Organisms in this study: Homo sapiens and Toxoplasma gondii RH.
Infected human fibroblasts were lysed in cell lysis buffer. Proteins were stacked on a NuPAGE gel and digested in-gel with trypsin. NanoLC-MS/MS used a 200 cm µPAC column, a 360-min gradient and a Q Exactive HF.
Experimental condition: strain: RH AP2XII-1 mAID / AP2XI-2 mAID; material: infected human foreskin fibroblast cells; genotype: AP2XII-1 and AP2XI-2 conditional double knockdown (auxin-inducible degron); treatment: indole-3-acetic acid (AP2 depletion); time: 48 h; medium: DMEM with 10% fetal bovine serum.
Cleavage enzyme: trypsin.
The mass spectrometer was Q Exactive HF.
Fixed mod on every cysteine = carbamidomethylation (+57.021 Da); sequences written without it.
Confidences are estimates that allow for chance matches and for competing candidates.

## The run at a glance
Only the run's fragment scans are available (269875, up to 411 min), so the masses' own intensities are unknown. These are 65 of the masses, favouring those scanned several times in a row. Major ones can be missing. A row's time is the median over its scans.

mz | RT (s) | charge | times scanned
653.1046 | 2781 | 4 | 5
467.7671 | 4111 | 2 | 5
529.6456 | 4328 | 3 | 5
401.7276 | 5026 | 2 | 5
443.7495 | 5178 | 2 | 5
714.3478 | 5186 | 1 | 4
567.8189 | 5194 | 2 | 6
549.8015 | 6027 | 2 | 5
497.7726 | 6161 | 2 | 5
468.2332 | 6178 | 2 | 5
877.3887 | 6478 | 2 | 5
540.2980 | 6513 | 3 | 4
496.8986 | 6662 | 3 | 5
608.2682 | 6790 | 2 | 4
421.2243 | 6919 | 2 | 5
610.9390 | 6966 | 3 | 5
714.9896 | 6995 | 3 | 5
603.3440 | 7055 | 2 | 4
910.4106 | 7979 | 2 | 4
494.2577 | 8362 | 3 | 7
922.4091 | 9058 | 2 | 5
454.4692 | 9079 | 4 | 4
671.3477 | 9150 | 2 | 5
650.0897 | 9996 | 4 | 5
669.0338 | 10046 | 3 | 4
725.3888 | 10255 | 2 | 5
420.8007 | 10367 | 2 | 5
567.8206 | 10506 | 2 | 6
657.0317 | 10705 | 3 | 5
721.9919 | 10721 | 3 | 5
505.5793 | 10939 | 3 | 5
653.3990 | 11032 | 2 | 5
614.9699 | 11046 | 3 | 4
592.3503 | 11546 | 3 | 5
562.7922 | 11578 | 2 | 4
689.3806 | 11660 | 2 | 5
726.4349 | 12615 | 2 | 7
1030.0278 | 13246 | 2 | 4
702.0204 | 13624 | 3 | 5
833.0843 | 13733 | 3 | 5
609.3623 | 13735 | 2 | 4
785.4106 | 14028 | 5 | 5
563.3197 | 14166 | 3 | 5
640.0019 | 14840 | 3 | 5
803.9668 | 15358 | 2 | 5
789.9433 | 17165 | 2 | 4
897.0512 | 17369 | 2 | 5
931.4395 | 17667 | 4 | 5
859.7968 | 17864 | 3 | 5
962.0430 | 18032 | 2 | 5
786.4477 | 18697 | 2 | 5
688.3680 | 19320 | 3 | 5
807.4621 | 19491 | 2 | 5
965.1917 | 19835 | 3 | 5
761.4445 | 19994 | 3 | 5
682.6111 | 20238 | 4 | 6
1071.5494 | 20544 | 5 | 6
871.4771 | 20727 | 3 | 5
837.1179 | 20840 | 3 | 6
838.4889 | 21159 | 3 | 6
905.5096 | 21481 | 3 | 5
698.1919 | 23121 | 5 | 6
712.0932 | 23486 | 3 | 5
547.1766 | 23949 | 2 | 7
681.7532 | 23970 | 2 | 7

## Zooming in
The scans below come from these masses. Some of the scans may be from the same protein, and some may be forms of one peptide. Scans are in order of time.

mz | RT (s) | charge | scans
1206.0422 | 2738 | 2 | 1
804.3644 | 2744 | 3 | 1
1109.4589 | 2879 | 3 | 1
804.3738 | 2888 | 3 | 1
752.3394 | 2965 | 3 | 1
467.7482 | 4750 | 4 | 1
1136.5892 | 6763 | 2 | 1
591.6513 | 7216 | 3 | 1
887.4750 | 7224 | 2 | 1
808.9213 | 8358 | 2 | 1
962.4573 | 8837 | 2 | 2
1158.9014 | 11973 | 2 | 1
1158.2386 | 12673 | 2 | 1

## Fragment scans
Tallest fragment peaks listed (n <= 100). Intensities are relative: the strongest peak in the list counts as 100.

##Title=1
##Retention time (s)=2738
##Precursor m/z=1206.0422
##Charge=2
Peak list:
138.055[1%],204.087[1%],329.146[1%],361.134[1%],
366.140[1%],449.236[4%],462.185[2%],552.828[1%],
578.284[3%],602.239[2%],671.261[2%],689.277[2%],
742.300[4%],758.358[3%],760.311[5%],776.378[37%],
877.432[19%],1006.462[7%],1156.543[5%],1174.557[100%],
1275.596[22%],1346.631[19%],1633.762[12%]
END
Assigned peaks:
* 329.15 = b(4)-H2O
* 361.13 = int. SGTD
* 449.24 = y(5)
* 462.19 = b(5)
* 578.28 = y(6)
* 602.24 = b(7)-H2O
* 689.28 = b(8)-H2O
* 758.36 = y(8)-H2O
* 760.31 = b(9)-H2O
* 776.38 = y(8)
* 877.43 = y(9)
* 1006.46 = y(10)
* 1156.54 = y(12)-H2O
* 1174.56 = y(12)
* 1275.60 = y(13)
* 1346.63 = y(14)
* 1633.76 = y(17)
Leading candidate: TSGTDTGSASAEATPAETPTESGASK - strong

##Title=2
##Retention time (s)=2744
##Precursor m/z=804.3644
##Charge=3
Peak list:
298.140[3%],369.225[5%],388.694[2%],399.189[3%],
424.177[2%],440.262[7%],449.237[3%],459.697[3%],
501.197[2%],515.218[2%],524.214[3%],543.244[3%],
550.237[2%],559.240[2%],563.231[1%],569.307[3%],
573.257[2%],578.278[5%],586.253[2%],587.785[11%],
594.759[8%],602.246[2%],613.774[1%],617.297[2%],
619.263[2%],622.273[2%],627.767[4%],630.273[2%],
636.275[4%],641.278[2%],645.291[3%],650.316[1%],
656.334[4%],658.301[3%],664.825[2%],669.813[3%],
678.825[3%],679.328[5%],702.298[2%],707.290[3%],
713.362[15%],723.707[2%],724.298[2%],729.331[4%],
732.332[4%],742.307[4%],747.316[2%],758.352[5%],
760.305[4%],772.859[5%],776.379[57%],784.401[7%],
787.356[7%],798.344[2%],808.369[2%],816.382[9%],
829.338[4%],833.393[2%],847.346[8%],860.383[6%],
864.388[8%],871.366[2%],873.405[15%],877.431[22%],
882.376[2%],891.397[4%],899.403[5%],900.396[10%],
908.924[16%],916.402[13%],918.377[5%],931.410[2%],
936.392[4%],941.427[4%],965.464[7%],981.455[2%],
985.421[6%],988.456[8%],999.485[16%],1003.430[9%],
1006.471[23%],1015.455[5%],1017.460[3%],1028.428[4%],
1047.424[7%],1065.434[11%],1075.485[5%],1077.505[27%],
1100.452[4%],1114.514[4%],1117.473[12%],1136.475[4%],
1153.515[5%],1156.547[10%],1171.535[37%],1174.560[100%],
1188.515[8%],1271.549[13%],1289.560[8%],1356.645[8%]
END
The same neutral mass as scan 1, at another charge and at about the same time. Recurring here: that scan's y(5), y(6), y(8), y(9), y(10) and y(12).
Assigned peaks:
* 298.14 = int. PAE
* 388.69 = y(8) 2+
* 399.19 = int. EATP
* 449.24 = y(5)
* 543.24 = int. PTESGA
* 563.23 = b(6)
* 578.28 = y(6)
* 587.79 = y(12) 2+
* 602.25 = b(7)-H2O
* 664.83 = y(14)-H2O 2+
* 679.33 = y(7)
* 707.29 = b(8)
* 760.31 = b(9)-H2O
* 776.38 = y(8)
* 808.37 = y(17)-H2O 2+
* 847.35 = b(10)-H2O
* 877.43 = y(9)
* 918.38 = b(11)-H2O
* 936.39 = b(11)
* 988.46 = y(10)-H2O
* 1006.47 = y(10)
* 1047.42 = b(12)-H2O
* 1065.43 = b(12)
* 1077.51 = y(11)
* 1136.48 = b(13)
* 1156.55 = y(12)-H2O
* 1174.56 = y(12)
Leading candidate: TSGTDTGSASAEATPAETPTESGASK - very strong

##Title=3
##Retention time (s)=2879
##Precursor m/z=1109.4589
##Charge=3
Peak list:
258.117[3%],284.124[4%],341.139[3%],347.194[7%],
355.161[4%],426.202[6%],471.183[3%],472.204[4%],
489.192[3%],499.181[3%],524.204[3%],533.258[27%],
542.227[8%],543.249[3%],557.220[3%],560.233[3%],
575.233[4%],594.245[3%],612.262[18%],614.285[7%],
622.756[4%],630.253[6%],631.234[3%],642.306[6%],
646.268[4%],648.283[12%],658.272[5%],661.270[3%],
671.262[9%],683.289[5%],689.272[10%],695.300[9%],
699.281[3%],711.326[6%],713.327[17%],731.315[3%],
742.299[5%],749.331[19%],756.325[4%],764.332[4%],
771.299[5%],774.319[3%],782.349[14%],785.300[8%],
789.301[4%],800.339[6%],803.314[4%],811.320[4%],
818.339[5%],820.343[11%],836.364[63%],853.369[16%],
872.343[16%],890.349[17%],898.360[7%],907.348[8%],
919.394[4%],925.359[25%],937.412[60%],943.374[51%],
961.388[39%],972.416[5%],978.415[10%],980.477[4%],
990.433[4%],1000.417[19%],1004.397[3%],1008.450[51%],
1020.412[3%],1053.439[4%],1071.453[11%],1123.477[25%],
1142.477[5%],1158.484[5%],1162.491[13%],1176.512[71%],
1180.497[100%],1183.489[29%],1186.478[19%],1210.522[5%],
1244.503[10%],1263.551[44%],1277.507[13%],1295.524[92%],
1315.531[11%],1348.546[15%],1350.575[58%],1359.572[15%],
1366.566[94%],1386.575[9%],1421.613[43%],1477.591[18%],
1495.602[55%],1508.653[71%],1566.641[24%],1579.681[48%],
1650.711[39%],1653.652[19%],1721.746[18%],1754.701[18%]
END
Assigned peaks:
* 284.12 = int. PEG
* 347.19 = y(3)
* 355.16 = int. APEG
* 426.20 = int. PEGAA
* 471.18 = b(6)-H2O
* 489.19 = b(6)
* 533.26 = y(5)
* 542.23 = b(7)-H2O
* 560.23 = b(7)
* 648.28 = y(6)
* 671.26 = b(8)-H2O
* 689.27 = b(8)
* 731.32 = y(7)-H2O
* 749.33 = y(7)
* 785.30 = b(9)-H2O
* 803.31 = b(9)
* 836.36 = y(8)
* 872.34 = b(10)-H2O
* 890.35 = b(10)
* 919.39 = y(9)-H2O
* 937.41 = y(9)
* 943.37 = b(11)-H2O
* 961.39 = b(11)
* 990.43 = y(10)-H2O
* 1008.45 = y(10)
* 1123.48 = y(11)
* 1162.49 = y(12)-H2O
* 1180.50 = y(12)
* 1183.49 = y(25) 2+
* 1244.50 = b(14)
* 1277.51 = y(13)-H2O
* 1295.52 = y(13)
* 1315.53 = b(15)
* 1348.55 = y(14)-H2O
* 1366.57 = y(14)
* 1386.58 = b(16)
* 1477.59 = y(15)-H2O
* 1495.60 = y(15)
* 1566.64 = y(16)
* 1754.70 = y(18)
Leading candidate: TASGGDAENSAPEGAAGETSAEADGDATSTDGEAEK - very strong

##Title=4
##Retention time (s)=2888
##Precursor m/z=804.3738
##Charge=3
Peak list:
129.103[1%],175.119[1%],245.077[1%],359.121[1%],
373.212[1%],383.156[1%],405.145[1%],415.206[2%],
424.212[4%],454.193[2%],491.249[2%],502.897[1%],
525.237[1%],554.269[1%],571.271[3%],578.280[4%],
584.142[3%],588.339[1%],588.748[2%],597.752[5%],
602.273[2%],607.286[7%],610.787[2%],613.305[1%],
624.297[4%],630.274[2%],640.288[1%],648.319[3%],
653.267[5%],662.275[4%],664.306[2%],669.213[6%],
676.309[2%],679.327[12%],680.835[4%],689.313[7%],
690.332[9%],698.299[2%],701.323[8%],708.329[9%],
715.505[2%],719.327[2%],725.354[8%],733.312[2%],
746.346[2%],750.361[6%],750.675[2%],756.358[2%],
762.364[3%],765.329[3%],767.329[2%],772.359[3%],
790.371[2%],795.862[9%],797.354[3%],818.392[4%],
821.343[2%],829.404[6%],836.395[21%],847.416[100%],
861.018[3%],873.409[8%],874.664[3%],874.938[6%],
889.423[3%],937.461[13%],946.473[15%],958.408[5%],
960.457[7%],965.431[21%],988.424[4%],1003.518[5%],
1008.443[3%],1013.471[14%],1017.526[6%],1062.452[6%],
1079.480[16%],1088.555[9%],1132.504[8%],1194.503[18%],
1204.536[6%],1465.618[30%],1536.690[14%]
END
Assigned peaks:
* 129.10 = y(1)-H2O
* 245.08 = int. DE
* 359.12 = int. END
* 415.21 = y(8)-H2O 2+
* 424.21 = y(8) 2+
* 491.25 = y(4)
* 578.28 = y(5)
* 588.75 = b(10)-H2O 2+
* 597.75 = b(10) 2+
* 607.29 = b(5)
* 653.27 = b(11)-H2O 2+
* 662.28 = b(11) 2+
* 679.33 = y(6)
* 690.33 = b(6)-H2O
* 708.33 = b(6)
* 733.31 = b(13) 2+
* 750.36 = y(7)
* 818.39 = b(7)-H2O
* 829.40 = y(8)-H2O
* 836.40 = b(7)
* 847.42 = y(8)
* 946.47 = y(9)
* 965.43 = b(8)
* 1017.53 = y(10)
* 1062.45 = b(9)-NH3
* 1079.48 = b(9)
* 1088.56 = y(11)
* 1194.50 = b(10)
* 1465.62 = b(13)
Leading candidate: RFSSETQENDEAAVPATSSQEK - very strong

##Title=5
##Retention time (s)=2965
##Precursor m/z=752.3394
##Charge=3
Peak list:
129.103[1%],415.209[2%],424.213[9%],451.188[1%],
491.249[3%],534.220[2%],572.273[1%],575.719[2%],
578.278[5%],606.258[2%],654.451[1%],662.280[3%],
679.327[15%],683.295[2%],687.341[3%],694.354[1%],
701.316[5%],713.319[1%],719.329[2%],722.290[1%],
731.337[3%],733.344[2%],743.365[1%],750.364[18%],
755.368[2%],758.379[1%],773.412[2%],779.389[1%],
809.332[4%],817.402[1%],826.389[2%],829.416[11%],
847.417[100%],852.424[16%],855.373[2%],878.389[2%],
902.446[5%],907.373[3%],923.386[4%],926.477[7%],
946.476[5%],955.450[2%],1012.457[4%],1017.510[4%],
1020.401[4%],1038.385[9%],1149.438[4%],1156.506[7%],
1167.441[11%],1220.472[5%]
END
Against scan 4, the neutral mass is about 156.10 Da lighter. The peaks in common include scan 4's y(4), y(5), y(6), y(7), y(8), y(8) 2+, y(9) and y(10). Moved by the same mass: scan 4's b(5) to 451.19 (b(4) here), b(8) to 809.33 (b(7) here), b(9) to 923.39 (b(8) here), b(10) to 1038.39 (b(9) here).
Assigned peaks:
* 129.10 = y(1)-H2O
* 415.21 = y(8)-H2O 2+
* 424.21 = y(8) 2+
* 451.19 = b(4)
* 491.25 = y(4)
* 534.22 = b(5)-H2O
* 578.28 = y(5)
* 662.28 = b(6)-H2O
* 679.33 = y(6)
* 733.34 = y(7)-NH3
* 750.36 = y(7)
* 809.33 = b(7)
* 829.42 = y(8)-H2O
* 847.42 = y(8)
* 923.39 = b(8)
* 946.48 = y(9)
* 1017.51 = y(10)
* 1020.40 = b(9)-H2O
* 1038.39 = b(9)
* 1149.44 = b(10)-H2O
* 1167.44 = b(10)
* 1220.47 = b(11)-H2O
Leading candidate: FSSETQENDEAAVPATSSQEK - very strong

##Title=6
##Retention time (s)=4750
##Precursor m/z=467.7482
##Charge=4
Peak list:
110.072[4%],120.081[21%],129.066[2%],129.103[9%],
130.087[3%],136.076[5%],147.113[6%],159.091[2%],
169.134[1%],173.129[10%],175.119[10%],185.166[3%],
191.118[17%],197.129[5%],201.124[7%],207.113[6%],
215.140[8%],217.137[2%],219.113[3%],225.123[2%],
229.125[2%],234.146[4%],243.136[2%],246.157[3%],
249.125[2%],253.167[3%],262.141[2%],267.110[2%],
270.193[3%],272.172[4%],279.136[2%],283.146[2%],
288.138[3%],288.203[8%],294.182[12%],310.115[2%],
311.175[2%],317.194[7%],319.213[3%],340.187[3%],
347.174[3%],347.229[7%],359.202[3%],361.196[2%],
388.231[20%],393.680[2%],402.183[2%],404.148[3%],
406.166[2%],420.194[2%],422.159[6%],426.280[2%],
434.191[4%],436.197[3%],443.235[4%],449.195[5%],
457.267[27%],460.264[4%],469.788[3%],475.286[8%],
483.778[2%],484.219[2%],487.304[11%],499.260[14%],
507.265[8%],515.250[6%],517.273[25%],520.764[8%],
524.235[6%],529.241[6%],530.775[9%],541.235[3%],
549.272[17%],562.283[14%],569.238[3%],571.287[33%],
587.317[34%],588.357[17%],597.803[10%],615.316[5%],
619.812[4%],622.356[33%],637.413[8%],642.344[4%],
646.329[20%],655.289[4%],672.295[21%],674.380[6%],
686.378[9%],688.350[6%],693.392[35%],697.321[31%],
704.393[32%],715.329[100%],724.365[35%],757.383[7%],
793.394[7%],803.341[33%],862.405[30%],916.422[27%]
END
Assigned peaks:
* 110.07 = Imm-H
* 120.08 = Imm-F
* 175.12 = y(1)
* 246.16 = y(2)
* 317.19 = y(3)
* 388.23 = y(4)
* 499.26 = y(5)-H2O
* 517.27 = y(5)
* 520.76 = b(8) 2+
* 562.28 = b(9)-H2O 2+
* 571.29 = b(9) 2+
* 619.81 = b(10) 2+
* 688.35 = y(12) 2+
Leading candidate: ILEHFDRETPLEAAAR - very strong

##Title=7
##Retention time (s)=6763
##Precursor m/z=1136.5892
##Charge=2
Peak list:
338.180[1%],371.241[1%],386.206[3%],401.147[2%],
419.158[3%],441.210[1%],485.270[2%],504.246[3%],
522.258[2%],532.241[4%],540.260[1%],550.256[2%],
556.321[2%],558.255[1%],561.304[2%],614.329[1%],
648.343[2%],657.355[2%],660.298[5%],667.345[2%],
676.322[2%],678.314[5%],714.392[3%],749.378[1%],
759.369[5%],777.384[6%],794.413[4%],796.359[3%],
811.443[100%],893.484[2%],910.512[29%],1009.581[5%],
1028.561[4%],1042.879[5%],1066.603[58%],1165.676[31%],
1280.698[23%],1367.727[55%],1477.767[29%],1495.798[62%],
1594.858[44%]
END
Assigned peaks:
* 371.24 = y(3)
* 386.21 = int. SGLQ
* 419.16 = b(4)-H2O
* 441.21 = int. PGTNA
* 522.26 = a(5)
* 532.24 = b(5)-H2O
* 550.26 = b(5)
* 556.32 = y(5)
* 660.30 = b(6)-H2O
* 678.31 = b(6)
* 714.39 = y(7)
* 759.37 = b(7)-H2O
* 777.38 = b(7)
* 794.41 = y(8)-NH3
* 811.44 = y(8)
* 893.48 = y(9)-NH3
* 910.51 = y(9)
* 1009.58 = y(10)
* 1066.60 = y(11)
* 1165.68 = y(12)
* 1280.70 = y(13)
* 1367.73 = y(14)
* 1477.77 = y(15)-H2O
* 1495.80 = y(15)
* 1594.86 = y(16)
Leading candidate: EYSGLQVQSDVGVVPGTNAPVR - very strong

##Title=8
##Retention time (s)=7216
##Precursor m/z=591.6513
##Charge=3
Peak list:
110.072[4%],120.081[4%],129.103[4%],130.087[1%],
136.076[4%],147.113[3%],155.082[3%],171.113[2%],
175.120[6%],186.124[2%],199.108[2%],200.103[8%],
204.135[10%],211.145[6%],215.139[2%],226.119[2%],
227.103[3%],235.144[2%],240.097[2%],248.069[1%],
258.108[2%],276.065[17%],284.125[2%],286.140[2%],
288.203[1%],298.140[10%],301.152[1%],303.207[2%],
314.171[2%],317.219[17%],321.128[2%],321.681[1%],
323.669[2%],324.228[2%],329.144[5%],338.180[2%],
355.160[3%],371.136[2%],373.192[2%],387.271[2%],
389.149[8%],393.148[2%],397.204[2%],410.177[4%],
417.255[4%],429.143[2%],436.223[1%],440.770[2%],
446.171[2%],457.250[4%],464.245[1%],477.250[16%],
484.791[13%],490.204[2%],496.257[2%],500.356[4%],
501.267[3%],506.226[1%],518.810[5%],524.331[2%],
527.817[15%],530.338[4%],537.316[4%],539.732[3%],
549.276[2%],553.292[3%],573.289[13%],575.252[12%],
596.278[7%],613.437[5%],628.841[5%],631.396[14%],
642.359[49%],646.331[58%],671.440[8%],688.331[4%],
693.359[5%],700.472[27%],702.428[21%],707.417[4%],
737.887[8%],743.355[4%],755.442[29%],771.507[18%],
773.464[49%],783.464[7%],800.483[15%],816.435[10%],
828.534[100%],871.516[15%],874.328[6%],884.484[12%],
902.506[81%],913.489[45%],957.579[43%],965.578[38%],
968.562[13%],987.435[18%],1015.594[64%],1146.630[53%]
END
Assigned peaks:
* 175.12 = y(1)
* 200.10 = b(2)
* 314.17 = int. LEA
* 329.14 = int. AEQ
* 371.14 = int. EQM-H2O
* 373.19 = int. QML
* 389.15 = int. EQM
* 417.26 = y(3)
* 530.34 = y(4)
* 628.84 = y(11)-H2O 2+
* 631.40 = y(5)
* 693.36 = y(12)-H2O 2+
* 702.43 = y(6)
* 737.89 = y(13) 2+
* 773.46 = y(7)
* 902.51 = y(8)
* 1015.59 = y(9)
* 1146.63 = y(10)
Leading candidate: AQVAEQMLEAATLNKR - very strong

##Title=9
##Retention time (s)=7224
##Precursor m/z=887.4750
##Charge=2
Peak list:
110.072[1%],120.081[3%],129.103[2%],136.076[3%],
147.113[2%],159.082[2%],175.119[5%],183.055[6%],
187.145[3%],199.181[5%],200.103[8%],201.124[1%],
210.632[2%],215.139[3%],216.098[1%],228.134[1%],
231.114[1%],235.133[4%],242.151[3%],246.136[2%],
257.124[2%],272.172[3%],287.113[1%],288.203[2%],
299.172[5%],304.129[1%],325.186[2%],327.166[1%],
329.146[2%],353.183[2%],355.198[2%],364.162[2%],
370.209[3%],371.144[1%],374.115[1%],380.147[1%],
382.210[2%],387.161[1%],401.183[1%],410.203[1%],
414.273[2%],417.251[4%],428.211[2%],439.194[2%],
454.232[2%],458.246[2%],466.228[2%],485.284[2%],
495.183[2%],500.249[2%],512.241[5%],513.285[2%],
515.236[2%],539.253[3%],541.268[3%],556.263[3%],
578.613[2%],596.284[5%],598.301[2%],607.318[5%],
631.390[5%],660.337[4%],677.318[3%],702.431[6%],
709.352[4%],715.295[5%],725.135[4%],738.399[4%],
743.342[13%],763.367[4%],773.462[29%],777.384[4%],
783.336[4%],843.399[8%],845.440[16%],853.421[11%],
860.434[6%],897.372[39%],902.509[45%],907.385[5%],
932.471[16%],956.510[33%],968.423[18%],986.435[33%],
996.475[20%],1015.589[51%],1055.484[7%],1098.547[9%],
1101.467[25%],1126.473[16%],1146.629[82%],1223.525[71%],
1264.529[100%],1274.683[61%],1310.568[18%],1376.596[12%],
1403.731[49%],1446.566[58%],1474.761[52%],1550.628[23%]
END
Assigned peaks:
* 175.12 = y(1)
* 200.10 = b(2)
* 299.17 = b(3)
* 329.15 = int. AEQ
* 353.18 = b(4)-NH3
* 370.21 = b(4)
* 417.25 = y(3)
* 631.39 = y(5)
* 702.43 = y(6)
* 773.46 = y(7)
* 853.42 = b(8)-H2O
* 902.51 = y(8)
* 1015.59 = y(9)
* 1146.63 = y(10)
* 1274.68 = y(11)
* 1403.73 = y(12)
* 1474.76 = y(13)
Leading candidate: AQVAEQMLEAATLNKR with an M+1 precursor - very strong

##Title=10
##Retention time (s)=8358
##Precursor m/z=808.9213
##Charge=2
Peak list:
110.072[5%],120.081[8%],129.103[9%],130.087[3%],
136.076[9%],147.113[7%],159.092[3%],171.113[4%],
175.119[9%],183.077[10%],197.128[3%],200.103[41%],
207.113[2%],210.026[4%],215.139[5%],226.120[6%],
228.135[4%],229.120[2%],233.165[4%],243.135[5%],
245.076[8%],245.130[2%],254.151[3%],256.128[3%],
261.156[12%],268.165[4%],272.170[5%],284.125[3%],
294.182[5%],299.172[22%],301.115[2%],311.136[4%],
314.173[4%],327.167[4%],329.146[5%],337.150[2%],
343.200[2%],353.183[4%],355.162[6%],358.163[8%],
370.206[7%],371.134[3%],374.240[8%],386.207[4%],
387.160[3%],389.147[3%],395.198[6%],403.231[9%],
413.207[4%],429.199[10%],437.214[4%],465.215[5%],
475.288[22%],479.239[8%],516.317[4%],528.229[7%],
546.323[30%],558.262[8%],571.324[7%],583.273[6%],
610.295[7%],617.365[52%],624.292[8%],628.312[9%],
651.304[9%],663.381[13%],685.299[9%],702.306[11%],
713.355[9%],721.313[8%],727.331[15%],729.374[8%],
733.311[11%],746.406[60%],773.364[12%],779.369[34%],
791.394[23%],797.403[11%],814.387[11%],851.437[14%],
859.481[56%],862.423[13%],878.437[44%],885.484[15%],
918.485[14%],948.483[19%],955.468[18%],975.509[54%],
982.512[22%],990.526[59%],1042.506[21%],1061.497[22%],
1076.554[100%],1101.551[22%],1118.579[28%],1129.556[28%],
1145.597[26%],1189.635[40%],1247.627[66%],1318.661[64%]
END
Against scan 8, this peptide measures about 156.10 Da lighter. Recurring here: scan 8's b(2). Shifted by that mass: scan 8's y(3) to 261.16 (y(2) here), y(4) to 374.24 (y(3) here), y(5) to 475.29 (y(4) here), y(6) to 546.32 (y(5) here), y(7) to 617.37 (y(6) here).
Assigned peaks:
* 129.10 = y(1)-H2O
* 130.09 = y(1)-NH3
* 147.11 = y(1)
* 183.08 = b(2)-NH3
* 200.10 = b(2)
* 261.16 = y(2)
* 299.17 = b(3)
* 311.14 = int. AEQ-H2O
* 314.17 = int. LEA
* 329.15 = int. AEQ
* 353.18 = b(4)-NH3
* 370.21 = b(4)
* 374.24 = y(3)
* 389.15 = int. EQM
* 475.29 = y(4)
* 546.32 = y(5)
* 617.37 = y(6)
* 729.37 = y(7)-NH3
* 746.41 = y(7)
* 859.48 = y(8)
* 990.53 = y(9)
* 1101.55 = y(10)-NH3
* 1118.58 = y(10)
* 1247.63 = y(11)
* 1318.66 = y(12)
Leading candidate: AQVAEQMLEAATLNK - very strong

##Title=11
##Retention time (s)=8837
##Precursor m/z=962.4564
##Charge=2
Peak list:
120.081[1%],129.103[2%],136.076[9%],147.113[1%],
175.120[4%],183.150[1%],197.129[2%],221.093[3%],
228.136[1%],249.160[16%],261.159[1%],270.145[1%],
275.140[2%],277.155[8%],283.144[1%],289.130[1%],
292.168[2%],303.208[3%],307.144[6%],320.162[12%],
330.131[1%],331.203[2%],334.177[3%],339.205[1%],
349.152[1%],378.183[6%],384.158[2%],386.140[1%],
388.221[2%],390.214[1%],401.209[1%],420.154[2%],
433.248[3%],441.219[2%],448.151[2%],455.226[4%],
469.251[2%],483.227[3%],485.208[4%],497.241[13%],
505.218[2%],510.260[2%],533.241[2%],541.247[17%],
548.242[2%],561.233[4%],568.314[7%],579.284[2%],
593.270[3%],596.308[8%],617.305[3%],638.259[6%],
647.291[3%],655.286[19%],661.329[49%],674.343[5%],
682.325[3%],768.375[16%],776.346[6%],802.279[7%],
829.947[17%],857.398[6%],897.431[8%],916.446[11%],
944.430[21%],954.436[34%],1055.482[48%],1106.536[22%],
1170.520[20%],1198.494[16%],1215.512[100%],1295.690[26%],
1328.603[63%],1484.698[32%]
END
Assigned peaks:
* 129.10 = y(1)-H2O
* 136.08 = Imm-Y
* 147.11 = y(1)
* 221.09 = int. YG
* 228.14 = int. LN
* 249.16 = a(2)
* 277.16 = b(2)
* 307.14 = y(2)
* 320.16 = int. YGV
* 334.18 = int. IYG
* 349.15 = int. NYA
* 378.18 = y(3)
* 433.25 = int. IYGV
* 448.15 = int. CTGE
* 497.24 = b(4)
* 541.25 = y(4)
* 568.31 = a(5)
* 596.31 = b(5)
* 638.26 = y(5)-NH3
* 655.29 = y(5)
* 768.38 = y(6)
* 954.44 = y(8)
* 1055.48 = y(9)
* 1198.49 = y(10)-NH3
* 1215.51 = y(10)
* 1328.60 = y(11)
* 1484.70 = y(13)
Leading candidate: YIYGVICTGELNYACK - very strong

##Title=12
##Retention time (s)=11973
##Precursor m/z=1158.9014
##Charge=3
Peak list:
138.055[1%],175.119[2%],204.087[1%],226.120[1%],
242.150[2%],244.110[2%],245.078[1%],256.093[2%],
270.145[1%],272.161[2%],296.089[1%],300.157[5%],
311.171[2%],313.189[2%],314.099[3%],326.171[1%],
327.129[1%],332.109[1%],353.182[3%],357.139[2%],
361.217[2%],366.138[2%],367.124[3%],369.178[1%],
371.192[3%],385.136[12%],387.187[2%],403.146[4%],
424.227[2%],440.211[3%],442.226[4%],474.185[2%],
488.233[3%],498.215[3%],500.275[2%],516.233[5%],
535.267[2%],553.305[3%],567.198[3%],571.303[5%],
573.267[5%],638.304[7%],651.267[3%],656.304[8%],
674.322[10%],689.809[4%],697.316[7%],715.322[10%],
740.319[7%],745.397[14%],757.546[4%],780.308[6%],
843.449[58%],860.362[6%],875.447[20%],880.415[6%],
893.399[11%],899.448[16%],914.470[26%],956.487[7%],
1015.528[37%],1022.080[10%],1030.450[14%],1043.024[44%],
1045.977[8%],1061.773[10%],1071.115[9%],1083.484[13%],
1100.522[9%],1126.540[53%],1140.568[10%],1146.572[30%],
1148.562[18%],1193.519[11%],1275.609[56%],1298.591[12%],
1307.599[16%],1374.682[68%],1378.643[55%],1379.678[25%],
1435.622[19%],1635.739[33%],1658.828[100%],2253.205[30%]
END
Assigned peaks:
* 175.12 = y(1)
* 242.15 = int. LQ
* 245.08 = b(2)
* 270.15 = int. APT
* 272.16 = int. SAL
* 313.19 = int. ALQ
* 314.10 = b(3)-H2O
* 332.11 = b(3)
* 361.22 = y(3)
* 371.19 = int. PTAT
* 385.14 = b(4)-H2O
* 387.19 = int. DSAL
* 403.15 = b(4)
* 442.23 = int. PTATA
* 488.23 = a(5)
* 498.22 = b(5)-H2O
* 516.23 = b(5)
* 573.27 = int. PTATAM
* 638.30 = y(11) 2+
* 697.32 = b(7)-H2O
* 715.32 = b(7)
* 843.45 = y(7)
* 914.47 = y(8)
* 1015.53 = y(9)
* 1043.02 = y(19) 2+
* 1146.57 = y(10)
* 1275.61 = y(11)
* 1374.68 = y(12)
* 1379.68 = y(26) 2+
* 1658.83 = y(15)
Leading candidate: EDSALQAPTATAMTPLTN(deam)GQVVEMTAPTFHSVR with an M+2 precursor - strong

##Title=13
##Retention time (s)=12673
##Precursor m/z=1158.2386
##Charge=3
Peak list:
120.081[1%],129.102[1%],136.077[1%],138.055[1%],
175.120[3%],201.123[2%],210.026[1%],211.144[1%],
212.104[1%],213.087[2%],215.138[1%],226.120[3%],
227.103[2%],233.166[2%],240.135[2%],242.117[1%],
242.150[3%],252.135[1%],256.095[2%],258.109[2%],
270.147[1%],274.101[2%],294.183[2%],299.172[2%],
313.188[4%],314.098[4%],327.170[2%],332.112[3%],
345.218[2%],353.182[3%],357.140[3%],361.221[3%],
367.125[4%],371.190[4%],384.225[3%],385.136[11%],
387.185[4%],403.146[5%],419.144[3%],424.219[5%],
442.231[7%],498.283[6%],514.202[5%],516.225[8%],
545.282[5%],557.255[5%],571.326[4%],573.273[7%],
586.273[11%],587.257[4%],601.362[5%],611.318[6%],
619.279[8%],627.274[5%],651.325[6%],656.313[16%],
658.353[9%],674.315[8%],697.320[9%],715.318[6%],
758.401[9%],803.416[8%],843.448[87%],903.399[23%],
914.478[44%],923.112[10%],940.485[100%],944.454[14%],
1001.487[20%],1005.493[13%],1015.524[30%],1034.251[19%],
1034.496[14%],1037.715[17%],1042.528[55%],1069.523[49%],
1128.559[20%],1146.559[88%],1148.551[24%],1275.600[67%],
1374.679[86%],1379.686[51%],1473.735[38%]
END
Assigned peaks:
* 120.08 = Imm-F
* 175.12 = y(1)
* 211.14 = int. PL
* 215.14 = int. LT
* 242.15 = int. LQ
* 274.10 = int. DSA
* 313.19 = int. ALQ
* 314.10 = b(3)-H2O
* 332.11 = b(3)
* 361.22 = y(3)
* 371.19 = int. PTAT
* 384.23 = int. ALQA
* 385.14 = b(4)-H2O
* 387.19 = int. DSAL
* 403.15 = b(4)
* 498.28 = y(4)
* 516.23 = b(5)
* 627.27 = b(6)-NH3
* 697.32 = b(7)-H2O
* 715.32 = b(7)
* 843.45 = y(7)
* 914.48 = y(8)
* 1015.52 = y(9)
* 1042.53 = y(19) 2+
* 1128.56 = y(10)-H2O
* 1146.56 = y(10)
* 1275.60 = y(11)
* 1374.68 = y(12)
* 1473.74 = y(13)
Leading candidate: EDSALQAPTATAMTPLTNGQVVEMTAPTFHSVR with an M+1 precursor - strong

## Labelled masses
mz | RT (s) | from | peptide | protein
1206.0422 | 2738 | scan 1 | TSGTDTGSASAEATPAETPTESGASK | Uncharacterized protein (A0A7J6K7S2)
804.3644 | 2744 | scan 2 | TSGTDTGSASAEATPAETPTESGASK | Uncharacterized protein (A0A7J6K7S2)
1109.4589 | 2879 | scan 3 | TASGGDAENSAPEGAAGETSAEADGDATSTDGEAEK | Uncharacterized protein (A0A7J6K7S2)
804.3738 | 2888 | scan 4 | RFSSETQENDEAAVPATSSQEK | Uncharacterized protein (A0A7J6K7S2)
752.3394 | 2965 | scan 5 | FSSETQENDEAAVPATSSQEK | Uncharacterized protein (A0A7J6K7S2)
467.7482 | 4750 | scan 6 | ILEHFDRETPLEAAAR | Uncharacterized protein (A0A7J6K7S2)
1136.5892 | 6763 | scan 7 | EYSGLQVQSDVGVVPGTNAPVR | Uncharacterized protein (A0A7J6K7S2)
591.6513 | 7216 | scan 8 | AQVAEQMLEAATLNKR | Uncharacterized protein (A0A7J6K7S2)
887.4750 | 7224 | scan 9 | AQVAEQMLEAATLNKR with an M+1 precursor | Uncharacterized protein (A0A7J6K7S2)
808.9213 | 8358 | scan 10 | AQVAEQMLEAATLNK | Uncharacterized protein (A0A7J6K7S2)
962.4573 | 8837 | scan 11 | YIYGVICTGELNYACK | Uncharacterized protein (A0A7J6K7S2)
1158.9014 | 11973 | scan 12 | EDSALQAPTATAMTPLTN(deam)GQVVEMTAPTFHSVR with an M+2 precursor | Uncharacterized protein (A0A7J6K7S2)
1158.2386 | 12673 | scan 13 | EDSALQAPTATAMTPLTNGQVVEMTAPTFHSVR with an M+1 precursor | Uncharacterized protein (A0A7J6K7S2)

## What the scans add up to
- Scans 1, 2, 3, 4, 5, 6, 7, 8, 9, 10, 11, 12 and 13: 10 peptides of Uncharacterized protein (TGRH88_028250, A0A7J6K7S2, Toxoplasma gondii). These scans cover residues 71-103, 145-166, 180-195, 221-273 and 495-556 of its 616 residues.